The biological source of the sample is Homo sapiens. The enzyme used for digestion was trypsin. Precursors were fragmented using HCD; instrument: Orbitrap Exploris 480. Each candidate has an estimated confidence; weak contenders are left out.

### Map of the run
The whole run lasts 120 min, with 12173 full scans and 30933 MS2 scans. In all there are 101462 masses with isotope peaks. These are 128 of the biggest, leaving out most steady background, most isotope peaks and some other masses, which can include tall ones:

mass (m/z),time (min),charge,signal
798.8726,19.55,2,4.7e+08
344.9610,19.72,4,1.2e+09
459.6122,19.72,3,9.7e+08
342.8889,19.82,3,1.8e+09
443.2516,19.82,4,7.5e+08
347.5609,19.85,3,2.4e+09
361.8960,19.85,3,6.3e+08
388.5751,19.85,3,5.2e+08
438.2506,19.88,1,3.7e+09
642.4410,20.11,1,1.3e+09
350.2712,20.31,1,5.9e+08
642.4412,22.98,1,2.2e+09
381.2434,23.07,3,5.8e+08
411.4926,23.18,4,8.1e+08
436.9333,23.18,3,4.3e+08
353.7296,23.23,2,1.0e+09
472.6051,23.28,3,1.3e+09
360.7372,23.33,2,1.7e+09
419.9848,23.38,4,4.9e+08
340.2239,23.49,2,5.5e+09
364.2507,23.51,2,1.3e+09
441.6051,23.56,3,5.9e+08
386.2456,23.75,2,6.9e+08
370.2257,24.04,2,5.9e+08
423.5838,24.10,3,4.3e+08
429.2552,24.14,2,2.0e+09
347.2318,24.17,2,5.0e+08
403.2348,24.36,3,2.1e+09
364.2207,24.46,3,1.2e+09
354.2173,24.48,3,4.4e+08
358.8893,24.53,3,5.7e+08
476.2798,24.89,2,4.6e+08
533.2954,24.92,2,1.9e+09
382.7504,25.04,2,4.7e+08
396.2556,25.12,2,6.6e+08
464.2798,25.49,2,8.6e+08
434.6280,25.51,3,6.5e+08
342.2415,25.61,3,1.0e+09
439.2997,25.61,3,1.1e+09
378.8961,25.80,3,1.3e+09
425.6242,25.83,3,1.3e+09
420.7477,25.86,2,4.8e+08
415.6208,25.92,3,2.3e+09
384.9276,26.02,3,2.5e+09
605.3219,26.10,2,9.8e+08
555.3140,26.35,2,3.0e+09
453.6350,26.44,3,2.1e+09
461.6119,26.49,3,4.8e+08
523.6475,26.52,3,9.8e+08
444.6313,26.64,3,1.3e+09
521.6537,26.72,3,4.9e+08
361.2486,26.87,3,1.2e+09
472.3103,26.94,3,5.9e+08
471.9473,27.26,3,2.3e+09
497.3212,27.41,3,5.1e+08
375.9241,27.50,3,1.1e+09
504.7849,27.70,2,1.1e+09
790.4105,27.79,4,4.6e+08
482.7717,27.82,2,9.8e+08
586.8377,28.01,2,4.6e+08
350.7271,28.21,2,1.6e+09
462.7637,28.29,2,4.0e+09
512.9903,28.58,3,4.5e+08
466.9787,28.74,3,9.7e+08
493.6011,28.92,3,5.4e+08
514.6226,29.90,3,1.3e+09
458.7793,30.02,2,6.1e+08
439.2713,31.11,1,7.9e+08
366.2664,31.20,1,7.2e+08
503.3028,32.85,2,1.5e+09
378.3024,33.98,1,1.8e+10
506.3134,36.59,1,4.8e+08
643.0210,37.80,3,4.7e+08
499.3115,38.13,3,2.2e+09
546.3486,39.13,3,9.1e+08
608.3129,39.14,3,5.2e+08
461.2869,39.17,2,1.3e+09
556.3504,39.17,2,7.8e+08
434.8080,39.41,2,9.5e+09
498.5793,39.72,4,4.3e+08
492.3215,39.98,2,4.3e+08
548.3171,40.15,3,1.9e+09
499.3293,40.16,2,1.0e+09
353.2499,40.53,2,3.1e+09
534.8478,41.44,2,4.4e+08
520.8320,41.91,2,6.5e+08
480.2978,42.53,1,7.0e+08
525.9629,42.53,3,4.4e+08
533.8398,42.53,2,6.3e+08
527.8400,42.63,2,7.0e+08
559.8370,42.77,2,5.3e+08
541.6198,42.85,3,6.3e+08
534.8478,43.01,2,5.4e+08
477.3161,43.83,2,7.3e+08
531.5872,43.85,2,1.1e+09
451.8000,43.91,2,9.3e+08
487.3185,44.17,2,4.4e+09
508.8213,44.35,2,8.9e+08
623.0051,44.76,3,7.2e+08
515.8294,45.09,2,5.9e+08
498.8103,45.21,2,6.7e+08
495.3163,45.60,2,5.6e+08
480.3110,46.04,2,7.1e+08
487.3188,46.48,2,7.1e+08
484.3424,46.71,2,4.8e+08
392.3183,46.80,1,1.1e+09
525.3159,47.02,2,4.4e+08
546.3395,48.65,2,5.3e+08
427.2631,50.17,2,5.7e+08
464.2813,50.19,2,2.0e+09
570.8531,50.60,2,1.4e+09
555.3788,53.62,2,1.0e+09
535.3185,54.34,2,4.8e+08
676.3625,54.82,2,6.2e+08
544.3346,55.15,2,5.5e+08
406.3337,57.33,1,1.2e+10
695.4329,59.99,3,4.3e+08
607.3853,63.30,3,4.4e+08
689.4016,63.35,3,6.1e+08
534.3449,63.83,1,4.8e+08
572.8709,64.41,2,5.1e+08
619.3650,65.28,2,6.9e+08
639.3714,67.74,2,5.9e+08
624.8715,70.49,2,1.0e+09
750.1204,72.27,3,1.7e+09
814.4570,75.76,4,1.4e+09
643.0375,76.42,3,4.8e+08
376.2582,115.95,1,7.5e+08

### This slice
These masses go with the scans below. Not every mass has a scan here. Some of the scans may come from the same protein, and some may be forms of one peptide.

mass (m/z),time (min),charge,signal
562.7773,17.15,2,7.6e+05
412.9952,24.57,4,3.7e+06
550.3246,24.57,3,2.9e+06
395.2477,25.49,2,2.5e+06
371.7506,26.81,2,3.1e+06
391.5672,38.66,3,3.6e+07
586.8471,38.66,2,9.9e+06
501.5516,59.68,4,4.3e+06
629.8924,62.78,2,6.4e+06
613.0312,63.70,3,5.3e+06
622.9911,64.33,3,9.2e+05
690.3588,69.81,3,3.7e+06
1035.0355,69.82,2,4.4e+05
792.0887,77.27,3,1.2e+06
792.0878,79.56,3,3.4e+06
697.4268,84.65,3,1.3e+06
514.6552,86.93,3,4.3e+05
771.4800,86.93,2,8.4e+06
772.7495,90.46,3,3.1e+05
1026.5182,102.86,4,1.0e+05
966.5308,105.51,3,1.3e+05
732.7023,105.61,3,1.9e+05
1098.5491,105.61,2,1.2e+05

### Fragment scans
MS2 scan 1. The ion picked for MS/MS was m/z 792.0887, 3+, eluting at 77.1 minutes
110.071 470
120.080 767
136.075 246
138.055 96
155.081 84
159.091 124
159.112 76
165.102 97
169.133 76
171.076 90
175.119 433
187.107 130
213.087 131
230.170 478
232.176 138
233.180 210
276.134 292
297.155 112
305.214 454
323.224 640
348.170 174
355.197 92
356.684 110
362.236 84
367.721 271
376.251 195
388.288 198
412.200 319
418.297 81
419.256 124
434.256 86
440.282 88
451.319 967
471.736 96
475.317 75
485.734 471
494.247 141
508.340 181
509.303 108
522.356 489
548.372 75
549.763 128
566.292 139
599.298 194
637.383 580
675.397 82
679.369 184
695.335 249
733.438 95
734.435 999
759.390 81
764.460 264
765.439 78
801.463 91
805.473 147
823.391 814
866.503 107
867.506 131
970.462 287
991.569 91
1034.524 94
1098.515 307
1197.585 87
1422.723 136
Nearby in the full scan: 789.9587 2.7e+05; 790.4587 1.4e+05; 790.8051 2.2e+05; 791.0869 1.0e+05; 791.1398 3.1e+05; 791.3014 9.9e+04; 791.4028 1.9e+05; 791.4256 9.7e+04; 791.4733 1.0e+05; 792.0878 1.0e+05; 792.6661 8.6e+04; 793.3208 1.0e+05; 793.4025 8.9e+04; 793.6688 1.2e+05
ID: (+304.21)-NM(+15.99)EQFQVSVSVAPN(+0.98)AK(+304.21)
Match confidence: 0.99
Source protein: Inter-alpha-trypsin inhibitor heavy chain H4 (ITIH4, Q14624)
Ions assigned:
110.071 470 unknown
120.080 767 imm(F)
136.075 246 unknown
138.055 96 unknown
155.081 84 unknown
159.091 124 unknown
159.112 76 internal VS-CO
165.102 97 unknown
169.133 76 unknown
171.076 90 unknown
175.119 433 unknown
187.107 130 internal VS
213.087 131 internal PN(+0.98)
230.170 478 unknown
232.176 138 unknown
233.180 210 unknown
276.134 292 internal QF
297.155 112 unknown
305.214 454 cleaved tag
323.224 640 unknown
348.170 174 unknown
355.197 92 internal SVAP
356.684 110 unknown
362.236 84 unknown
367.721 271 y4^2+
376.251 195 unknown
388.288 198 unknown
412.200 319 unknown
418.297 81 unknown
419.256 124 b1
434.256 86 unknown
440.282 88 unknown
451.319 967 y1
471.736 96 unknown
475.317 75 unknown
485.734 471 unknown
494.247 141 unknown
508.340 181 unknown
509.303 108 unknown
522.356 489 y2
548.372 75 unknown
549.763 128 unknown
566.292 139 b2
599.298 194 unknown
637.383 580 y3
675.397 82 unknown
679.369 184 unknown
695.335 249 b3
733.438 95 unknown
734.435 999 y4
759.390 81 b4-CH4SO
764.460 264 unknown
765.439 78 unknown
801.463 91 unknown
805.473 147 y5
823.391 814 b4
866.503 107 unknown
867.506 131 unknown
970.462 287 b5
991.569 91 y7
1034.524 94 b6-CH4SO
1098.515 307 b6
1197.585 87 b7
1422.723 136 unknown

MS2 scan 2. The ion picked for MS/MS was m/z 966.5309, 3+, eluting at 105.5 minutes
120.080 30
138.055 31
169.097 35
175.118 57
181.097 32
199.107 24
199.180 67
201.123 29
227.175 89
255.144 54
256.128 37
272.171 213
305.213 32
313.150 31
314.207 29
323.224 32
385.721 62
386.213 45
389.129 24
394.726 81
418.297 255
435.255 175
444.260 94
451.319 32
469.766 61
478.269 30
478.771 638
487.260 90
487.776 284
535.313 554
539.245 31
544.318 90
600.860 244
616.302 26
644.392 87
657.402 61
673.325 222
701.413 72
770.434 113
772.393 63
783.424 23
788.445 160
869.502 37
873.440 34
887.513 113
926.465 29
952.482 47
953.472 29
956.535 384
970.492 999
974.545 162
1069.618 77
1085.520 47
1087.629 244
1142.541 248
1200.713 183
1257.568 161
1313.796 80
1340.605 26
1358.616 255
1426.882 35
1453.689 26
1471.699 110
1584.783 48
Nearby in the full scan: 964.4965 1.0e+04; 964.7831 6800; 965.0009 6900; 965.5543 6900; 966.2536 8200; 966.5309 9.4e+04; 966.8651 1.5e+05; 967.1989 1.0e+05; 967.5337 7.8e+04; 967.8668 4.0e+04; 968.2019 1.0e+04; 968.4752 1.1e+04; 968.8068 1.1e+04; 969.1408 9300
ID: (+304.21)-LPEGSVSLIILLTDGDPTVGETNPR
Match confidence: 0.99
Source protein: Inter-alpha-trypsin inhibitor heavy chain H4 (ITIH4, Q14624)
Ions assigned:
120.080 30 unknown
138.055 31 unknown
169.097 35 unknown
175.118 57 y1
181.097 32 internal PT-H2O
199.107 24 internal PT
199.180 67 internal LI-CO
201.123 29 internal SL
227.175 89 internal LI
255.144 54 y2-NH3
256.128 37 unknown
272.171 213 y2
305.213 32 cleaved tag
313.150 31 internal TNP
314.207 29 internal SLI
323.224 32 unknown
385.721 62 unknown
386.213 45 y3
389.129 24 internal TDGD
394.726 81 unknown
418.297 255 b1
435.255 175 unknown
444.260 94 unknown
451.319 32 unknown
469.766 61 unknown
478.269 30 unknown
478.771 638 unknown
487.260 90 y4
487.776 284 unknown
535.313 554 unknown
539.245 31 unknown
544.318 90 unknown
600.860 244 unknown
616.302 26 y5
644.392 87 b3
657.402 61 unknown
673.325 222 y6
701.413 72 b4
770.434 113 b5-H2O
772.393 63 y7
783.424 23 unknown
788.445 160 b5
869.502 37 b6-H2O
873.440 34 y8
887.513 113 b6
926.465 29 unknown
952.482 47 y9-H2O
953.472 29 y9-NH3
956.535 384 b7-H2O
970.492 999 y9
974.545 162 b7
1069.618 77 b8-H2O
1085.520 47 y10
1087.629 244 b8
1142.541 248 y11
1200.713 183 b9
1257.568 161 y12
1313.796 80 b10
1340.605 26 y13-H2O
1358.616 255 y13
1426.882 35 b11
1453.689 26 y14-H2O
1471.699 110 y14
1584.783 48 y15

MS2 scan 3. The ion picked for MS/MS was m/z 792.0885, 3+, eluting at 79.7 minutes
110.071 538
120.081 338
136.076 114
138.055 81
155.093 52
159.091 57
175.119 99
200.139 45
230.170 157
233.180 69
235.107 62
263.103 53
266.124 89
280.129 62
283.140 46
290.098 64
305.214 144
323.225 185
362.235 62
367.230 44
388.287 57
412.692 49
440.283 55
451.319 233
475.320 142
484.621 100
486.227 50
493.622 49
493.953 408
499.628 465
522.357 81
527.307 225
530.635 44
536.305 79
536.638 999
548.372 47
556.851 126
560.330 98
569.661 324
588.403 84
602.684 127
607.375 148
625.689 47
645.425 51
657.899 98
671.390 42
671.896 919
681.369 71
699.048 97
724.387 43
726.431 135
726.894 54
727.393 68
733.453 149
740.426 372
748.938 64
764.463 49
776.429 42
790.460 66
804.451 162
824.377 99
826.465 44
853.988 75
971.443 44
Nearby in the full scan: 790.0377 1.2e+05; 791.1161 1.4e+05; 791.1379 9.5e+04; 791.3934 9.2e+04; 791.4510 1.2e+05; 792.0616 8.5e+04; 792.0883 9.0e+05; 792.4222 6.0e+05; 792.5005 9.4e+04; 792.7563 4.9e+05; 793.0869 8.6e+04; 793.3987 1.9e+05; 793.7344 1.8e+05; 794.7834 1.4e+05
ID: (+304.21)-N(+0.98)M(+15.99)EQFQVSVSVAPNAK(+304.21)
Match confidence: 0.50
Close rivals: (+304.21)-NM(+15.99)EQ(+0.98)FQVSVSVAPNAK(+304.21) (0.10)
The fragments leave the site open.
Source protein: Inter-alpha-trypsin inhibitor heavy chain H4 (ITIH4, Q14624), if the peptide is right
Ions assigned (top candidate):
110.071 538 unknown
120.081 338 imm(F)
136.076 114 unknown
138.055 81 unknown
155.093 52 unknown
159.091 57 unknown
175.119 99 unknown
200.139 45 unknown
230.170 157 unknown
233.180 69 unknown
235.107 62 unknown
263.103 53 unknown
266.124 89 unknown
280.129 62 unknown
283.140 46 unknown
290.098 64 unknown
305.214 144 cleaved tag
323.225 185 unknown
362.235 62 unknown
367.230 44 y4^2+
388.287 57 unknown
412.692 49 unknown
440.283 55 unknown
451.319 233 y1
475.320 142 unknown
484.621 100 unknown
486.227 50 unknown
493.622 49 unknown
493.953 408 unknown
499.628 465 unknown
522.357 81 y2
527.307 225 unknown
530.635 44 unknown
536.305 79 unknown
536.638 999 unknown
548.372 47 unknown
556.851 126 unknown
560.330 98 unknown
569.661 324 unknown
588.403 84 unknown
602.684 127 unknown
607.375 148 unknown
625.689 47 unknown
645.425 51 unknown
657.899 98 unknown
671.390 42 unknown
671.896 919 unknown
681.369 71 unknown
699.048 97 unknown
724.387 43 unknown
726.431 135 unknown
726.894 54 unknown
727.393 68 unknown
733.453 149 y4
740.426 372 unknown
748.938 64 unknown
764.463 49 unknown
776.429 42 unknown
790.460 66 unknown
804.451 162 unknown
824.377 99 b4
826.465 44 unknown
853.988 75 unknown
971.443 44 b5

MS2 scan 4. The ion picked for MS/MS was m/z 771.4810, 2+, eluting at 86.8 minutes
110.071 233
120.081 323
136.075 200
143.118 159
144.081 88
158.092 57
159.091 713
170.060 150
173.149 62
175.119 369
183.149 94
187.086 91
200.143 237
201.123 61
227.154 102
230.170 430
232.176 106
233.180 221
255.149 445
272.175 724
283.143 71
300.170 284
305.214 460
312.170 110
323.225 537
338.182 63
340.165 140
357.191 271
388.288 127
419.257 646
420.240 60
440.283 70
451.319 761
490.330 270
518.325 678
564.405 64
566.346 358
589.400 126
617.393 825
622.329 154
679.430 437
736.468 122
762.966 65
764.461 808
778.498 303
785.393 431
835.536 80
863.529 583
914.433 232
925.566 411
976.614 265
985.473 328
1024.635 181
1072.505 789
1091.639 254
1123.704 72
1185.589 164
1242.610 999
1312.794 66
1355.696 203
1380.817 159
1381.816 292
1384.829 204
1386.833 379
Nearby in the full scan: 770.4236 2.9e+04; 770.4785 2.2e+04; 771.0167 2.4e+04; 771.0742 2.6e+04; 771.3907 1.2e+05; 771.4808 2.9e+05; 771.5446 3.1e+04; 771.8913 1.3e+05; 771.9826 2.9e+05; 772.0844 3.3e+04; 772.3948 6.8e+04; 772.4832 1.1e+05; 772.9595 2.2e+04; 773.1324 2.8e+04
ID: (+304.21)-NVVFVIDK(+304.21)
Match confidence: 0.99
Source protein: Inter-alpha-trypsin inhibitor heavy chain H4 (ITIH4, Q14624)
Ions assigned:
110.071 233 unknown
120.081 323 imm(F)
136.075 200 unknown
143.118 159 unknown
144.081 88 unknown
158.092 57 unknown
159.091 713 unknown
170.060 150 unknown
173.149 62 unknown
175.119 369 unknown
183.149 94 unknown
187.086 91 unknown
200.143 237 unknown
201.123 61 unknown
227.154 102 unknown
230.170 430 unknown
232.176 106 unknown
233.180 221 unknown
255.149 445 unknown
272.175 724 unknown
283.143 71 unknown
300.170 284 unknown
305.214 460 cleaved tag
312.170 110 unknown
323.225 537 unknown
338.182 63 unknown
340.165 140 unknown
357.191 271 unknown
388.288 127 unknown
419.257 646 b1
420.240 60 unknown
440.283 70 unknown
451.319 761 y1
490.330 270 a2
518.325 678 b2
564.405 64 unknown
566.346 358 y2
589.400 126 a3
617.393 825 b3
622.329 154 unknown
679.430 437 y3
736.468 122 a4
762.966 65 precursor-NH3^2+
764.461 808 b4
778.498 303 y4
785.393 431 unknown
835.536 80 a5
863.529 583 b5
914.433 232 unknown
925.566 411 y5
976.614 265 b6
985.473 328 unknown
1024.635 181 y6
1072.505 789 unknown
1091.639 254 b7
1123.704 72 y7
1185.589 164 unknown
1242.610 999 unknown
1312.794 66 unknown
1355.696 203 unknown
1380.817 159 unknown
1381.816 292 unknown
1384.829 204 unknown
1386.833 379 unknown

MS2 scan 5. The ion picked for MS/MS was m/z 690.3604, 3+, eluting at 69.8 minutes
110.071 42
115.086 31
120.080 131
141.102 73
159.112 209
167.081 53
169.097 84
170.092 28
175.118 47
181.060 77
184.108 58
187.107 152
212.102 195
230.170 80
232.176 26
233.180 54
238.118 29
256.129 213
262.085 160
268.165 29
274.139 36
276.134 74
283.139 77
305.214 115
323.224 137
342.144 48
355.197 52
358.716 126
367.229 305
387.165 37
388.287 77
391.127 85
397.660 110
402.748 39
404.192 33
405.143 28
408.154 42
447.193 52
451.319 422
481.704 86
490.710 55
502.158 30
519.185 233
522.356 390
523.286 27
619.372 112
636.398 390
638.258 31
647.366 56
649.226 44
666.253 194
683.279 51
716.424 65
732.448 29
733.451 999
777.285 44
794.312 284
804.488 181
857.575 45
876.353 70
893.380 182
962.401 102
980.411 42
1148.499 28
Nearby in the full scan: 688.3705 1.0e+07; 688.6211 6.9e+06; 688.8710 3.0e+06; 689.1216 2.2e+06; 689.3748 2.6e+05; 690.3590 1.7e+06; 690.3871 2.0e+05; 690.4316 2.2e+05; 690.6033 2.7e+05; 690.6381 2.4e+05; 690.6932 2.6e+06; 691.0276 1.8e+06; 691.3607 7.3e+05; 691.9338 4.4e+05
ID: NM(+15.99)EQFQVSVSVAPNAK(+304.21)
Match confidence: 0.99
Source protein: Inter-alpha-trypsin inhibitor heavy chain H4 (ITIH4, Q14624)
Ions assigned:
110.071 42 unknown
115.086 31 unknown
120.080 131 imm(F)
141.102 73 internal AP-CO
159.112 209 internal VS-CO
167.081 53 unknown
169.097 84 internal AP
170.092 28 unknown
175.118 47 unknown
181.060 77 unknown
184.108 58 internal PN-CO
187.107 152 internal VS
212.102 195 internal PN
230.170 80 unknown
232.176 26 unknown
233.180 54 unknown
238.118 29 unknown
256.129 213 internal SVS-H2O
262.085 160 b2
268.165 29 internal VAP
274.139 36 internal SVS
276.134 74 internal QF
283.139 77 internal APN
305.214 115 cleaved tag
323.224 137 unknown
342.144 48 unknown
355.197 52 internal SVAP
358.716 126 y4-NH3^2+
367.229 305 y4^2+
387.165 37 unknown
388.287 77 unknown
391.127 85 b3
397.660 110 unknown
402.748 39 y5^2+
404.192 33 internal QFQ
405.143 28 internal M(+15.99)EQ
408.154 42 unknown
447.193 52 unknown
451.319 422 y1
481.704 86 unknown
490.710 55 unknown
502.158 30 b4-NH3
519.185 233 b4
522.356 390 y2
523.286 27 unknown
619.372 112 y3-NH3
636.398 390 y3
638.258 31 a5
647.366 56 unknown
649.226 44 b5-NH3
666.253 194 b5
683.279 51 unknown
716.424 65 y4-NH3
732.448 29 unknown
733.451 999 y4
777.285 44 b6-NH3
794.312 284 b6
804.488 181 y5
857.575 45 unknown
876.353 70 b7-NH3
893.380 182 b7
962.401 102 b8-H2O
980.411 42 b8
1148.499 28 b10-H2O

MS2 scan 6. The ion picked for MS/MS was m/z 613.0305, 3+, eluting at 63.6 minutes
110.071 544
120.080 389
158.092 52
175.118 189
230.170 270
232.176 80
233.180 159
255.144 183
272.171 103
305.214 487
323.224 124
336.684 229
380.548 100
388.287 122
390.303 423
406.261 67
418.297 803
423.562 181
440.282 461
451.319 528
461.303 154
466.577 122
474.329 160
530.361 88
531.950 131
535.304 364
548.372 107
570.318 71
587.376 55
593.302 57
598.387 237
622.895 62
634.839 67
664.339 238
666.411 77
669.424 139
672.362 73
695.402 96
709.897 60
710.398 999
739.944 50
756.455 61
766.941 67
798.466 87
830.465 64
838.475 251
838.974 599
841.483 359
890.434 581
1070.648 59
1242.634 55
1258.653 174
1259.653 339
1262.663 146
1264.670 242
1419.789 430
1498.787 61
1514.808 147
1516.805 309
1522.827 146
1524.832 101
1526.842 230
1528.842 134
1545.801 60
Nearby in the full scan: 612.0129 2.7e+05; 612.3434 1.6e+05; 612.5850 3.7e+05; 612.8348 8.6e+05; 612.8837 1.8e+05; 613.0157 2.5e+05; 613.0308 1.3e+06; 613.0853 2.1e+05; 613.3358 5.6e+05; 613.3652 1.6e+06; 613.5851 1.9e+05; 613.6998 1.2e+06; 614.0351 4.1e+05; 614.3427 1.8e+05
ID: (+304.21)-IPK(+304.21)PEASFSPR
Match confidence: 0.99
Source protein: Inter-alpha-trypsin inhibitor heavy chain H4 (ITIH4, Q14624)
Ions assigned:
110.071 544 unknown
120.080 389 imm(F)
158.092 52 y1-NH3
175.118 189 y1
230.170 270 unknown
232.176 80 unknown
233.180 159 unknown
255.144 183 y2-NH3
272.171 103 y2
305.214 487 cleaved tag
323.224 124 unknown
336.684 229 unknown
380.548 100 unknown
388.287 122 unknown
390.303 423 a1
406.261 67 unknown
418.297 803 b1
423.562 181 unknown
440.282 461 unknown
451.319 528 unknown
461.303 154 unknown
466.577 122 unknown
474.329 160 b3^2+
530.361 88 unknown
531.950 131 unknown
535.304 364 unknown
548.372 107 unknown
570.318 71 unknown
587.376 55 b5^2+
593.302 57 y5
598.387 237 unknown
622.895 62 b6^2+
634.839 67 unknown
664.339 238 y6
666.411 77 b7^2+
669.424 139 unknown
672.362 73 unknown
695.402 96 unknown
709.897 60 unknown
710.398 999 y10^2+
739.944 50 b8^2+
756.455 61 internal PK(+304.21)PE
766.941 67 unknown
798.466 87 unknown
830.465 64 unknown
838.475 251 unknown
838.974 599 unknown
841.483 359 unknown
890.434 581 y8
1070.648 59 unknown
1242.634 55 unknown
1258.653 174 unknown
1259.653 339 unknown
1262.663 146 unknown
1264.670 242 unknown
1419.789 430 y10
1498.787 61 unknown
1514.808 147 unknown
1516.805 309 unknown
1522.827 146 unknown
1524.832 101 unknown
1526.842 230 unknown
1528.842 134 unknown
1545.801 60 unknown

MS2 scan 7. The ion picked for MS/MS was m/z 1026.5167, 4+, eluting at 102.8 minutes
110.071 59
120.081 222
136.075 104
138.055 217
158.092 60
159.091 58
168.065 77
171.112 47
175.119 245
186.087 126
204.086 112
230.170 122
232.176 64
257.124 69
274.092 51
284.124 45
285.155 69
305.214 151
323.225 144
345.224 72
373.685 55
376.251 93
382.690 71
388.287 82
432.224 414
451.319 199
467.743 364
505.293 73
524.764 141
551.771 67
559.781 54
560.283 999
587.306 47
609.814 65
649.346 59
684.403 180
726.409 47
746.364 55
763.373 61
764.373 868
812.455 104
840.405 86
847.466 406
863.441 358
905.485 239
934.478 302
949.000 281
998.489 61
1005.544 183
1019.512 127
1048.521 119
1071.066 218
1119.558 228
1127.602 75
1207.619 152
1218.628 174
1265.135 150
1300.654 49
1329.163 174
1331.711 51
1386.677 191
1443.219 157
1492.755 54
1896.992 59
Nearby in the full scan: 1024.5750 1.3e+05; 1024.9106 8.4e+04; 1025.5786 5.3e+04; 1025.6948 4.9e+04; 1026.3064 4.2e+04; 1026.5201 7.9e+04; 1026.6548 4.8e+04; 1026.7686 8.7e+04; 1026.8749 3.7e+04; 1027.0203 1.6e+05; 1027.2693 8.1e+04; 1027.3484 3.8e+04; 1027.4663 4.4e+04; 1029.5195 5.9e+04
ID: (+304.21)-AEGSDVANAVLDGADC(+57.02)IMLSGETAK(+304.21)GDYPLEAVR
Match confidence: 0.99
Source protein: Pyruvate kinase PKM (PKM, P14618)
Ions assigned:
110.071 59 unknown
120.081 222 unknown
136.075 104 imm(Y)
138.055 217 unknown
158.092 60 y1-NH3
159.091 58 unknown
168.065 77 unknown
171.112 47 internal VA
175.119 245 y1
186.087 126 internal AN
204.086 112 unknown
230.170 122 unknown
232.176 64 unknown
257.124 69 internal ANA
274.092 51 unknown
284.124 45 unknown
285.155 69 internal VAN
305.214 151 cleaved tag
323.225 144 unknown
345.224 72 y3
373.685 55 unknown
376.251 93 b1
382.690 71 unknown
388.287 82 unknown
432.224 414 unknown
451.319 199 unknown
467.743 364 unknown
505.293 73 b2
524.764 141 unknown
551.771 67 unknown
559.781 54 unknown
560.283 999 unknown
587.306 47 unknown
609.814 65 unknown
649.346 59 b4
684.403 180 y6
726.409 47 y10^2+
746.364 55 b5-H2O
763.373 61 unknown
764.373 868 b5
812.455 104 y12^2+
840.405 86 unknown
847.466 406 y7
863.441 358 b6
905.485 239 y14^2+
934.478 302 b7
949.000 281 y15^2+
998.489 61 unknown
1005.544 183 y16^2+
1019.512 127 y9
1048.521 119 b8
1071.066 218 y17^2+
1119.558 228 b9
1127.602 75 y18^2+
1207.619 152 y19^2+
1218.628 174 b10
1265.135 150 y20^2+
1300.654 49 y21^2+
1329.163 174 y22^2+
1331.711 51 b11
1386.677 191 y23^2+
1443.219 157 y24^2+
1492.755 54 y25^2+
1896.992 59 y15

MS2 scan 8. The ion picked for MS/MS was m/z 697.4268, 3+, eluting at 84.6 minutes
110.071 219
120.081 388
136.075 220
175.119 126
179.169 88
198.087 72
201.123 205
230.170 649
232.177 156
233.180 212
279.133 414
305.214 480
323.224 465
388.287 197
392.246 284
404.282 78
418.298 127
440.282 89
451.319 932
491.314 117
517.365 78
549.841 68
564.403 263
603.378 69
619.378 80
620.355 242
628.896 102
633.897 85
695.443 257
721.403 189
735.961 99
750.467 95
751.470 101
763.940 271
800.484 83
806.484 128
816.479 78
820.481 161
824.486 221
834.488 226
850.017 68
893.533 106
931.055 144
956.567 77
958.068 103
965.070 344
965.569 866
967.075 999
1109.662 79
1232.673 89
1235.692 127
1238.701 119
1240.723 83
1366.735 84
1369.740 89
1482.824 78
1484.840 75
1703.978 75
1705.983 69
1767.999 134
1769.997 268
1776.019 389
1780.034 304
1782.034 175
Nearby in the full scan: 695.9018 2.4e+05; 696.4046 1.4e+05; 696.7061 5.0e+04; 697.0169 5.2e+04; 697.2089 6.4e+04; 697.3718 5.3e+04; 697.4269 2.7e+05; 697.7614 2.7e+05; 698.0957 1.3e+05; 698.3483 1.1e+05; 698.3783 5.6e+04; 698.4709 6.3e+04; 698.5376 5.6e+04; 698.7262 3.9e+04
ID: (+304.21)-SVETLK(+304.21)EMIK(+304.21)
Match confidence: 0.99
Source protein: Pyruvate kinase PKM (PKM, P14618)
Ions assigned:
110.071 219 unknown
120.081 388 unknown
136.075 220 unknown
175.119 126 unknown
179.169 88 unknown
198.087 72 unknown
201.123 205 unknown
230.170 649 unknown
232.177 156 unknown
233.180 212 unknown
279.133 414 unknown
305.214 480 cleaved tag
323.224 465 unknown
388.287 197 unknown
392.246 284 b1
404.282 78 unknown
418.298 127 unknown
440.282 89 unknown
451.319 932 y1
491.314 117 b2
517.365 78 unknown
549.841 68 unknown
564.403 263 y2
603.378 69 unknown
619.378 80 unknown
620.355 242 b3
628.896 102 y5^2+
633.897 85 b6^2+
695.443 257 y3
721.403 189 b4
735.961 99 y7^2+
750.467 95 unknown
751.470 101 unknown
763.940 271 b8^2+
800.484 83 y8^2+
806.484 128 unknown
816.479 78 b5-H2O
820.481 161 b9^2+
824.486 221 y4
834.488 226 b5
850.017 68 y9^2+
893.533 106 unknown
931.055 144 unknown
956.567 77 unknown
958.068 103 unknown
965.070 344 unknown
965.569 866 unknown
967.075 999 unknown
1109.662 79 unknown
1232.673 89 unknown
1235.692 127 unknown
1238.701 119 unknown
1240.723 83 unknown
1366.735 84 unknown
1369.740 89 unknown
1482.824 78 unknown
1484.840 75 unknown
1703.978 75 unknown
1705.983 69 unknown
1767.999 134 unknown
1769.997 268 unknown
1776.019 389 unknown
1780.034 304 unknown
1782.034 175 unknown

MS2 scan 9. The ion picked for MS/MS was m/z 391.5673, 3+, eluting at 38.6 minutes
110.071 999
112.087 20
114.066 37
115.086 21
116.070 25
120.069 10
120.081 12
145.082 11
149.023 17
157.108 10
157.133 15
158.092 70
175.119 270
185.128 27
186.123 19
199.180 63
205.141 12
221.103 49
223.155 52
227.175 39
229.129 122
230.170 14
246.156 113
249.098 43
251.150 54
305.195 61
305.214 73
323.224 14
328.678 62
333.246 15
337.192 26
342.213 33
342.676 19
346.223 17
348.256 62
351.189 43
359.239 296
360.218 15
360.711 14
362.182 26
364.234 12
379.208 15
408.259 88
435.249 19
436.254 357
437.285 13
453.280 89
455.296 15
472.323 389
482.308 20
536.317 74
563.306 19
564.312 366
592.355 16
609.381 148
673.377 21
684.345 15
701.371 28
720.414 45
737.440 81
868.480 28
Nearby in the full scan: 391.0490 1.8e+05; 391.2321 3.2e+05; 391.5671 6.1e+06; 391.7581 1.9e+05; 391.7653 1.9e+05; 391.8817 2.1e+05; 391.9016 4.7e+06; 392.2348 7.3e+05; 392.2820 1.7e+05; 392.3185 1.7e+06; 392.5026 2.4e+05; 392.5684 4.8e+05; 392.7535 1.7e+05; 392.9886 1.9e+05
ID: (+304.21)-MQHLIAR
Match confidence: 0.99
Source protein: Pyruvate kinase PKM (PKM, P14618)
Ions assigned:
110.071 999 imm(H)
112.087 20 imm(R-NH3)
114.066 37 unknown
115.086 21 unknown
116.070 25 unknown
120.069 10 unknown
120.081 12 unknown
145.082 11 unknown
149.023 17 unknown
157.108 10 y1-H2O
157.133 15 internal IA-CO
158.092 70 y1-NH3
175.119 270 y1
185.128 27 internal IA
186.123 19 unknown
199.180 63 internal LI-CO
205.141 12 unknown
221.103 49 unknown
223.155 52 internal HL-CO
227.175 39 internal LI
229.129 122 y2-NH3
230.170 14 unknown
246.156 113 y2
249.098 43 unknown
251.150 54 internal HL
305.195 61 y5^2+
305.214 73 cleaved tag
323.224 14 unknown
328.678 62 unknown
333.246 15 unknown
337.192 26 unknown
342.213 33 y3-NH3
342.676 19 b3-NH3^2+
346.223 17 unknown
348.256 62 unknown
351.189 43 b3^2+
359.239 296 y3
360.218 15 unknown
360.711 14 y6-NH3^2+
362.182 26 unknown
364.234 12 internal HLI
379.208 15 internal QHL
408.259 88 a1
435.249 19 unknown
436.254 357 b1
437.285 13 unknown
453.280 89 unknown
455.296 15 y4-NH3
472.323 389 y4
482.308 20 unknown
536.317 74 a2
563.306 19 unknown
564.312 366 b2
592.355 16 y5-NH3
609.381 148 y5
673.377 21 a3
684.345 15 b3-NH3
701.371 28 b3
720.414 45 y6-NH3
737.440 81 y6
868.480 28 unknown

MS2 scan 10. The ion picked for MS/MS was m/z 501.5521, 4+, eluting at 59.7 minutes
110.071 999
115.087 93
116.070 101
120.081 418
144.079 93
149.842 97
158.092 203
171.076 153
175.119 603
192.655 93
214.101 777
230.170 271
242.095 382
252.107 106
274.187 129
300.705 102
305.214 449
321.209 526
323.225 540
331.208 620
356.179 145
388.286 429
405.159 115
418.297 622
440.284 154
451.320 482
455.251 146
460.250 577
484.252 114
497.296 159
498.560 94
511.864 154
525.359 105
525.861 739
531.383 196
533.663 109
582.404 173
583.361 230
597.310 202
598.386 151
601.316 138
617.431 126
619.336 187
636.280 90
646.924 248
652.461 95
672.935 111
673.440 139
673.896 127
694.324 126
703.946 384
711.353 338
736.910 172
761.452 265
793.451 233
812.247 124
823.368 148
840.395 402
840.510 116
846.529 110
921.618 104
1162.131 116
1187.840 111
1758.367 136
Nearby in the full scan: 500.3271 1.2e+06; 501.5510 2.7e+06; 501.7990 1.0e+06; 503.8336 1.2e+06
ID: (+304.21)-IISK(+304.21)IENHEGVR
Match confidence: 0.99
Source protein: Pyruvate kinase PKM (PKM, P14618)
Ions assigned:
110.071 999 imm(H)
115.087 93 unknown
116.070 101 unknown
120.081 418 unknown
144.079 93 unknown
149.842 97 unknown
158.092 203 y1-NH3
171.076 153 unknown
175.119 603 y1
192.655 93 unknown
214.101 777 unknown
230.170 271 unknown
242.095 382 unknown
252.107 106 internal NH
274.187 129 y2
300.705 102 unknown
305.214 449 cleaved tag
321.209 526 unknown
323.225 540 unknown
331.208 620 y3
356.179 145 y6^2+
388.286 429 unknown
405.159 115 unknown
418.297 622 b1
440.284 154 unknown
451.320 482 unknown
455.251 146 unknown
460.250 577 y4
484.252 114 unknown
497.296 159 precursor-NH3^4+
498.560 94 unknown
511.864 154 unknown
525.359 105 unknown
525.861 739 b4^2+
531.383 196 b2
533.663 109 unknown
582.404 173 b5^2+
583.361 230 unknown
597.310 202 y5
598.386 151 unknown
601.316 138 unknown
617.431 126 unknown
619.336 187 unknown
636.280 90 unknown
646.924 248 b6^2+
652.461 95 unknown
672.935 111 unknown
673.440 139 unknown
673.896 127 unknown
694.324 126 y6-NH3
703.946 384 b7^2+
711.353 338 y6
736.910 172 y10^2+
761.452 265 unknown
793.451 233 y11^2+
812.247 124 unknown
823.368 148 y7-NH3
840.395 402 y7
840.510 116 unknown
846.529 110 unknown
921.618 104 unknown
1162.131 116 unknown
1187.840 111 unknown
1758.367 136 unknown

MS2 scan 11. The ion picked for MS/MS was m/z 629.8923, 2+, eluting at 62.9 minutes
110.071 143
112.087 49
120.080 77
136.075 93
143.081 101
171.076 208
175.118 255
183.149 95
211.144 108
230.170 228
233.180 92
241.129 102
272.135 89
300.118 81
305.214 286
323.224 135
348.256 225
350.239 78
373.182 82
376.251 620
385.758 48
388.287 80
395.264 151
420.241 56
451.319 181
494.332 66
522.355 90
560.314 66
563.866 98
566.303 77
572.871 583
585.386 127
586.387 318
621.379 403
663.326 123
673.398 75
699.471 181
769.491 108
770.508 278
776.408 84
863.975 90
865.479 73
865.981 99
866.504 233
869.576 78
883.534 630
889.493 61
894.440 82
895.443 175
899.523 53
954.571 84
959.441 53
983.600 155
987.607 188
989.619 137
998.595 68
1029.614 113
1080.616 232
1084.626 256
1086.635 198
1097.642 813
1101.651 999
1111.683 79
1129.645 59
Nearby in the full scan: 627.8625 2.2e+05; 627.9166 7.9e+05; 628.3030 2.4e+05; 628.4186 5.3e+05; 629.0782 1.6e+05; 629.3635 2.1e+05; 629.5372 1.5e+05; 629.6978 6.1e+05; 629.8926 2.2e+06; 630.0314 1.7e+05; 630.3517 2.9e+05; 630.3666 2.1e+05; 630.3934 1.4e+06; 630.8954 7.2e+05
ID: (+304.21)-APIIAVTRN
Match confidence: 0.99
Source protein: Pyruvate kinase PKM (PKM, P14618)
Ions assigned:
110.071 143 unknown
112.087 49 imm(R-NH3)
120.080 77 unknown
136.075 93 unknown
143.081 101 unknown
171.076 208 unknown
175.118 255 unknown
183.149 95 unknown
211.144 108 unknown
230.170 228 unknown
233.180 92 unknown
241.129 102 unknown
272.135 89 y2-NH3
300.118 81 unknown
305.214 286 cleaved tag
323.224 135 unknown
348.256 225 a1
350.239 78 unknown
373.182 82 y3-NH3
376.251 620 b1
385.758 48 unknown
388.287 80 unknown
395.264 151 internal PIIA
420.241 56 unknown
451.319 181 unknown
494.332 66 internal PIIAV
522.355 90 unknown
560.314 66 y5
563.866 98 b8^2+
566.303 77 unknown
572.871 583 unknown
585.386 127 unknown
586.387 318 b3
621.379 403 precursor-NH3^2+
663.326 123 unknown
673.398 75 y6
699.471 181 b4
769.491 108 unknown
770.508 278 b5
776.408 84 unknown
863.975 90 unknown
865.479 73 unknown
865.981 99 unknown
866.504 233 y8-NH3
869.576 78 b6
883.534 630 y8
889.493 61 unknown
894.440 82 unknown
895.443 175 unknown
899.523 53 unknown
954.571 84 unknown
959.441 53 unknown
983.600 155 unknown
987.607 188 unknown
989.619 137 unknown
998.595 68 unknown
1029.614 113 unknown
1080.616 232 unknown
1084.626 256 unknown
1086.635 198 unknown
1097.642 813 unknown
1101.651 999 unknown
1111.683 79 unknown
1129.645 59 unknown

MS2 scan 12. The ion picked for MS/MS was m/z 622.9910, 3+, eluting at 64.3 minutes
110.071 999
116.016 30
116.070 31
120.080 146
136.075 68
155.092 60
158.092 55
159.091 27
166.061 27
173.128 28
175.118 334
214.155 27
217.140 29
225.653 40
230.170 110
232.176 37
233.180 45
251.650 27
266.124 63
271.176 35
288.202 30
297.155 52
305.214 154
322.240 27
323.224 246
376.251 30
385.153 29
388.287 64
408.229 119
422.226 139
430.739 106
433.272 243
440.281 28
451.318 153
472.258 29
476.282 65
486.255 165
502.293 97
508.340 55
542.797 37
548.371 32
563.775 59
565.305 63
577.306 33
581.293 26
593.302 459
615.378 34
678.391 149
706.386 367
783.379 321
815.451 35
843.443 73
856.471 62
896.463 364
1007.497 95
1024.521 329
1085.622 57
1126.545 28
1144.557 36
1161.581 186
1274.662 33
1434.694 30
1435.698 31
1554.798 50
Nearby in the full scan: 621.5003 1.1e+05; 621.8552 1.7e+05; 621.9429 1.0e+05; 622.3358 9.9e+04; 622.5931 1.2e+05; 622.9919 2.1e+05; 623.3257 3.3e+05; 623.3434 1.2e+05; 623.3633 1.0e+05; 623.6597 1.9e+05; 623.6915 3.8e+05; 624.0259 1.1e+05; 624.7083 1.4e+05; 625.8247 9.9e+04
ID: (+304.21)-QC(+57.02)IHQLC(+57.02)FTSLR
Match confidence: 0.99
Source protein: Microfibrillar-associated protein 5 (MFAP5, Q13361)
Ions assigned:
110.071 999 imm(H)
116.016 30 unknown
116.070 31 unknown
120.080 146 imm(F)
136.075 68 unknown
155.092 60 unknown
158.092 55 y1-NH3
159.091 27 unknown
166.061 27 unknown
173.128 28 unknown
175.118 334 y1
214.155 27 unknown
217.140 29 unknown
225.653 40 unknown
230.170 110 unknown
232.176 37 unknown
233.180 45 unknown
251.650 27 unknown
266.124 63 internal HQ
271.176 35 y2-NH3
288.202 30 y2
297.155 52 unknown
305.214 154 cleaved tag
322.240 27 unknown
323.224 246 unknown
376.251 30 unknown
385.153 29 unknown
388.287 64 unknown
408.229 119 unknown
422.226 139 b4^2+
430.739 106 unknown
433.272 243 b1
440.281 28 unknown
451.318 153 unknown
472.258 29 unknown
476.282 65 y4
486.255 165 b5^2+
502.293 97 unknown
508.340 55 unknown
542.797 37 b6^2+
548.371 32 unknown
563.775 59 unknown
565.305 63 a2
577.306 33 unknown
581.293 26 y9^2+
593.302 459 b2
615.378 34 unknown
678.391 149 a3
706.386 367 b3
783.379 321 y6
815.451 35 a4
843.443 73 b4
856.471 62 unknown
896.463 364 y7
1007.497 95 y8-NH3
1024.521 329 y8
1085.622 57 unknown
1126.545 28 unknown
1144.557 36 y9-NH3
1161.581 186 y9
1274.662 33 y10
1434.694 30 y11
1435.698 31 y11 isotope
1554.798 50 unknown

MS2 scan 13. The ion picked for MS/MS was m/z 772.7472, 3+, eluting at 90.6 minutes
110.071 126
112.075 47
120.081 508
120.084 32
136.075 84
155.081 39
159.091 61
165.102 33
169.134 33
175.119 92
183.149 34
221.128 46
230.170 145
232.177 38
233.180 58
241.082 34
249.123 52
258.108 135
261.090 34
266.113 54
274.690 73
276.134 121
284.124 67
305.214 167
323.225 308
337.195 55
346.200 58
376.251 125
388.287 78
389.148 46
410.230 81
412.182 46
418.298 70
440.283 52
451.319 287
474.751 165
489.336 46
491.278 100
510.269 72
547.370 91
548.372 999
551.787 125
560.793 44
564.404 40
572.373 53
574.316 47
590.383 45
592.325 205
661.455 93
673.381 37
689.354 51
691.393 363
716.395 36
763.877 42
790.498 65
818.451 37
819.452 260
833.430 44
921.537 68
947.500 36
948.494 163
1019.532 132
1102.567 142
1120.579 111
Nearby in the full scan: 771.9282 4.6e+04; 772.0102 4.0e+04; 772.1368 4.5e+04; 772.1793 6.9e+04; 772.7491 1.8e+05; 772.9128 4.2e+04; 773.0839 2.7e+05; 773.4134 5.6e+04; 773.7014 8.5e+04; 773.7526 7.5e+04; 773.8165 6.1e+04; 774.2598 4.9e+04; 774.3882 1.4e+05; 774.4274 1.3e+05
ID: (+304.21)-AN(+0.98)TVQEATFQMELPK(+304.21)
Match confidence: 0.99
Source protein: Inter-alpha-trypsin inhibitor heavy chain H4 (ITIH4, Q14624)
Ions assigned:
110.071 126 unknown
112.075 47 unknown
120.081 508 imm(F)
120.084 32 unknown
136.075 84 unknown
155.081 39 unknown
159.091 61 unknown
165.102 33 unknown
169.134 33 unknown
175.119 92 unknown
183.149 34 unknown
221.128 46 internal TF-CO
230.170 145 unknown
232.177 38 unknown
233.180 58 unknown
241.082 34 unknown
249.123 52 internal TF
258.108 135 internal QE
261.090 34 internal ME
266.113 54 unknown
274.690 73 y2^2+
276.134 121 internal FQ
284.124 67 unknown
305.214 167 cleaved tag
323.225 308 unknown
337.195 55 unknown
346.200 58 unknown
376.251 125 b1
388.287 78 unknown
389.148 46 internal QME
410.230 81 unknown
412.182 46 unknown
418.298 70 unknown
440.283 52 unknown
451.319 287 y1
474.751 165 unknown
489.336 46 unknown
491.278 100 b2
510.269 72 unknown
547.370 91 unknown
548.372 999 y2
551.787 125 unknown
560.793 44 unknown
564.404 40 unknown
572.373 53 unknown
574.316 47 b3-H2O
590.383 45 unknown
592.325 205 b3
661.455 93 y3
673.381 37 b4-H2O
689.354 51 unknown
691.393 363 b4
716.395 36 unknown
763.877 42 unknown
790.498 65 y4
818.451 37 unknown
819.452 260 b5
833.430 44 unknown
921.537 68 y5
947.500 36 unknown
948.494 163 b6
1019.532 132 b7
1102.567 142 b8-H2O
1120.579 111 b8

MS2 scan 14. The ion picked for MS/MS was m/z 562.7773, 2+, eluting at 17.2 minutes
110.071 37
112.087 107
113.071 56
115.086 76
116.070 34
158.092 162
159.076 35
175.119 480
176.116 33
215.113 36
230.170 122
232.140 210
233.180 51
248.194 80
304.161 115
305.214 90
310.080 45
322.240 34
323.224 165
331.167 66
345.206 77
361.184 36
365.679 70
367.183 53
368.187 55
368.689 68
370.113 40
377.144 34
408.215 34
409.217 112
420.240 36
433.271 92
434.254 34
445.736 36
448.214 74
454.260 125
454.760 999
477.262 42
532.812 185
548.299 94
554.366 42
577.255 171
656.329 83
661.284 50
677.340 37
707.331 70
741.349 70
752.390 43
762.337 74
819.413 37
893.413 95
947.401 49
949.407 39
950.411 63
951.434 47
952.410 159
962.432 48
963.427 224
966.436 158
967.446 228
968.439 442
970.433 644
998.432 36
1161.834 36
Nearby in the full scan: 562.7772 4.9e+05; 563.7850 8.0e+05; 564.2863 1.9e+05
ID: (+304.21)-QDESEGR
Match confidence: 0.90
Source protein: Zinc finger protein 185 (ZNF185, O15231)
Ions assigned:
110.071 37 unknown
112.087 107 imm(R-NH3)
113.071 56 unknown
115.086 76 unknown
116.070 34 unknown
158.092 162 y1-NH3
159.076 35 unknown
175.119 480 y1
176.116 33 unknown
215.113 36 y2-NH3
230.170 122 unknown
232.140 210 y2
233.180 51 unknown
248.194 80 unknown
304.161 115 unknown
305.214 90 cleaved tag
310.080 45 unknown
322.240 34 unknown
323.224 165 unknown
331.167 66 unknown
345.206 77 unknown
361.184 36 y3
365.679 70 unknown
367.183 53 unknown
368.187 55 unknown
368.689 68 unknown
370.113 40 unknown
377.144 34 unknown
408.215 34 unknown
409.217 112 unknown
420.240 36 unknown
433.271 92 b1
434.254 34 unknown
445.736 36 unknown
448.214 74 y4
454.260 125 unknown
454.760 999 unknown
477.262 42 unknown
532.812 185 unknown
548.299 94 b2
554.366 42 unknown
577.255 171 y5
656.329 83 unknown
661.284 50 unknown
677.340 37 b3
707.331 70 unknown
741.349 70 unknown
752.390 43 unknown
762.337 74 unknown
819.413 37 unknown
893.413 95 b5
947.401 49 unknown
949.407 39 unknown
950.411 63 unknown
951.434 47 unknown
952.410 159 unknown
962.432 48 unknown
963.427 224 unknown
966.436 158 unknown
967.446 228 unknown
968.439 442 unknown
970.433 644 unknown
998.432 36 unknown
1161.834 36 unknown

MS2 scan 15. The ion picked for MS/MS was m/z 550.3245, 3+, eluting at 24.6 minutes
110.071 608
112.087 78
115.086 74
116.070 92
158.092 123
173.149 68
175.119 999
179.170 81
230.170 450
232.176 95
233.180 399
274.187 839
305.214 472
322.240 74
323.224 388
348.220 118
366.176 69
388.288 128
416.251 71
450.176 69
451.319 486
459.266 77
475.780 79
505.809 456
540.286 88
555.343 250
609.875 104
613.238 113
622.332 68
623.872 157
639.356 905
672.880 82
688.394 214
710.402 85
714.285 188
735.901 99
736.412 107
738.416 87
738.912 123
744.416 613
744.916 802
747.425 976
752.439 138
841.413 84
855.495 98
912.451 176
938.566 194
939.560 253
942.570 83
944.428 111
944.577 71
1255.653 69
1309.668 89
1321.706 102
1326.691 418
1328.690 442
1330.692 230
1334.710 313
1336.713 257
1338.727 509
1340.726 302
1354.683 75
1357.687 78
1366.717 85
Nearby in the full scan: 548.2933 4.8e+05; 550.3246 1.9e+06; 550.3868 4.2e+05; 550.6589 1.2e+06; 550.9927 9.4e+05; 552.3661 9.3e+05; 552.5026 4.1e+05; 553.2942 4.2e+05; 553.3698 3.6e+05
ID: (+304.21)-K(+304.21)ASDVHEVR
Match confidence: 0.99
Source protein: Pyruvate kinase PKM (PKM, P14618)
Ions assigned:
110.071 608 imm(H)
112.087 78 imm(R-NH3)
115.086 74 unknown
116.070 92 unknown
158.092 123 y1-NH3
173.149 68 unknown
175.119 999 y1
179.170 81 unknown
230.170 450 unknown
232.176 95 unknown
233.180 399 unknown
274.187 839 y2
305.214 472 cleaved tag
322.240 74 unknown
323.224 388 unknown
348.220 118 unknown
366.176 69 internal VHE
388.288 128 unknown
416.251 71 unknown
450.176 69 unknown
451.319 486 unknown
459.266 77 unknown
475.780 79 unknown
505.809 456 b4^2+
540.286 88 y4
555.343 250 b5^2+
609.875 104 unknown
613.238 113 unknown
622.332 68 y5-NH3
623.872 157 b6^2+
639.356 905 y5
672.880 82 unknown
688.394 214 b7^2+
710.402 85 unknown
714.285 188 unknown
735.901 99 unknown
736.412 107 unknown
738.416 87 unknown
738.912 123 unknown
744.416 613 unknown
744.916 802 unknown
747.425 976 unknown
752.439 138 unknown
841.413 84 y7
855.495 98 unknown
912.451 176 y8
938.566 194 unknown
939.560 253 unknown
942.570 83 unknown
944.428 111 unknown
944.577 71 unknown
1255.653 69 unknown
1309.668 89 unknown
1321.706 102 unknown
1326.691 418 unknown
1328.690 442 unknown
1330.692 230 unknown
1334.710 313 unknown
1336.713 257 unknown
1338.727 509 unknown
1340.726 302 unknown
1354.683 75 unknown
1357.687 78 unknown
1366.717 85 unknown

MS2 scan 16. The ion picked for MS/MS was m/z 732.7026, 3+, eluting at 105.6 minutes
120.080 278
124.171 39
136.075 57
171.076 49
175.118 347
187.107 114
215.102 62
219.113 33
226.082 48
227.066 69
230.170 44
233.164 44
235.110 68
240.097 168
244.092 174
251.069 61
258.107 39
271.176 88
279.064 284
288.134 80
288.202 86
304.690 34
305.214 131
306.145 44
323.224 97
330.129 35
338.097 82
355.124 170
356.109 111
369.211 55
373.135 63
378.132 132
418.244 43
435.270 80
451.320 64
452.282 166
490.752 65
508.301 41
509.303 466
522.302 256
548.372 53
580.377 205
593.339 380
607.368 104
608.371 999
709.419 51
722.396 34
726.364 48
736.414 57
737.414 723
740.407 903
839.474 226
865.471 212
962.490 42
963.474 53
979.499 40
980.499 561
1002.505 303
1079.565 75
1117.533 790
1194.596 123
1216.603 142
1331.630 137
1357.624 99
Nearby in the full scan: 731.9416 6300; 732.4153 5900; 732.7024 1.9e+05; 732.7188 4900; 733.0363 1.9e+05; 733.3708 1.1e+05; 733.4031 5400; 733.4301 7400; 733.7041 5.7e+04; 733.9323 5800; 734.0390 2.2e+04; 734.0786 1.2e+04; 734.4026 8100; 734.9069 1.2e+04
ID: (+304.21)-FGVEQDVDM(+31.99)VFASFIR
Match confidence: 0.90
Source protein: Pyruvate kinase PKM (PKM, P14618)
Ions assigned:
120.080 278 imm(F)
124.171 39 unknown
136.075 57 unknown
171.076 49 unknown
175.118 347 y1
187.107 114 internal DV-CO
215.102 62 internal DV
219.113 33 internal FA
226.082 48 unknown
227.066 69 unknown
230.170 44 unknown
233.164 44 unknown
235.110 68 unknown
240.097 168 internal EQ-H2O
244.092 174 internal QD
251.069 61 internal DM(+31.99)-CO
258.107 39 internal EQ
271.176 88 y2-NH3
279.064 284 internal DM(+31.99)
288.134 80 internal FAS-H2O
288.202 86 y2
304.690 34 unknown
305.214 131 cleaved tag
306.145 44 internal FAS
323.224 97 unknown
330.129 35 internal DVD
338.097 82 unknown
355.124 170 internal EQD-H2O
356.109 111 unknown
369.211 55 unknown
373.135 63 internal EQD
378.132 132 internal VDM(+31.99)
418.244 43 y3-NH3
435.270 80 y3
451.320 64 unknown
452.282 166 b1
490.752 65 unknown
508.301 41 unknown
509.303 466 b2
522.302 256 y4
548.372 53 unknown
580.377 205 a3
593.339 380 y5
607.368 104 unknown
608.371 999 b3
709.419 51 a4
722.396 34 y6-H2O
726.364 48 unknown
736.414 57 unknown
737.414 723 b4
740.407 903 y6
839.474 226 y7
865.471 212 b5
962.490 42 b6-H2O
963.474 53 b6-NH3
979.499 40 unknown
980.499 561 b6
1002.505 303 y8
1079.565 75 b7
1117.533 790 y9
1194.596 123 b8
1216.603 142 y10
1331.630 137 y11
1357.624 99 b9

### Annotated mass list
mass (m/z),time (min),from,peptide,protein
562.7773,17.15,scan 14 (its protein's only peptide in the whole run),(+304.21)-QDESEGR,ZNF185 (rests on one peptide)
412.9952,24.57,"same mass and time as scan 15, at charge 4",(+304.21)-K(+304.21)ASDVHEVR,PKM
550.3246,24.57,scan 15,(+304.21)-K(+304.21)ASDVHEVR,PKM
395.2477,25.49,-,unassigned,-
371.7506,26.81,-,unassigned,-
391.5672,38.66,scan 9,(+304.21)-MQHLIAR,PKM
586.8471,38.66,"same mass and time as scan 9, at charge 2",(+304.21)-MQHLIAR,PKM
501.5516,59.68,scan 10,(+304.21)-IISK(+304.21)IENHEGVR,PKM
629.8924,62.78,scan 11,(+304.21)-APIIAVTRN,PKM
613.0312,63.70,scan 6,(+304.21)-IPK(+304.21)PEASFSPR,ITIH4
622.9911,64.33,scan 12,(+304.21)-QC(+57.02)IHQLC(+57.02)FTSLR,MFAP5
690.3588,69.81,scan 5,NM(+15.99)EQFQVSVSVAPNAK(+304.21),ITIH4
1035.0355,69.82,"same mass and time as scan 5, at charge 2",NM(+15.99)EQFQVSVSVAPNAK(+304.21),ITIH4
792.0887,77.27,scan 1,(+304.21)-NM(+15.99)EQFQVSVSVAPN(+0.98)AK(+304.21),ITIH4
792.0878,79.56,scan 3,(+304.21)-N(+0.98)M(+15.99)EQFQVSVSVAPNAK(+304.21) (uncertain),"ITIH4, if the peptide is right"
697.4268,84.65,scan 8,(+304.21)-SVETLK(+304.21)EMIK(+304.21),PKM
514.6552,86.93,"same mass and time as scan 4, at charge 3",(+304.21)-NVVFVIDK(+304.21),ITIH4
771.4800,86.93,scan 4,(+304.21)-NVVFVIDK(+304.21),ITIH4
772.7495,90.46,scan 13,(+304.21)-AN(+0.98)TVQEATFQMELPK(+304.21),ITIH4
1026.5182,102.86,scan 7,(+304.21)-AEGSDVANAVLDGADC(+57.02)IMLSGETAK(+304.21)GDYPLEAVR,PKM
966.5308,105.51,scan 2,(+304.21)-LPEGSVSLIILLTDGDPTVGETNPR,ITIH4
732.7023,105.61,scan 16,(+304.21)-FGVEQDVDM(+31.99)VFASFIR,PKM
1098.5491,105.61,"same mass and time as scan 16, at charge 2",(+304.21)-FGVEQDVDM(+31.99)VFASFIR,PKM

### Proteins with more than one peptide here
- Scans 1, 2, 4, 5, 6 and 13: 5 peptides of Inter-alpha-trypsin inhibitor heavy chain H4 (ITIH4, Q14624). These scans cover residues 61-75, 124-139, 274-281, 372-396 and 634-644 of its 930 residues. Scan 3 may belong here too.
- Scans 7, 8, 9, 10, 11, 15 and 16: 7 peptides of Pyruvate kinase PKM (PKM, P14618). These scans cover residues 57-66, 231-255, 267-278, 343-383 and 448-456 of its 531 residues.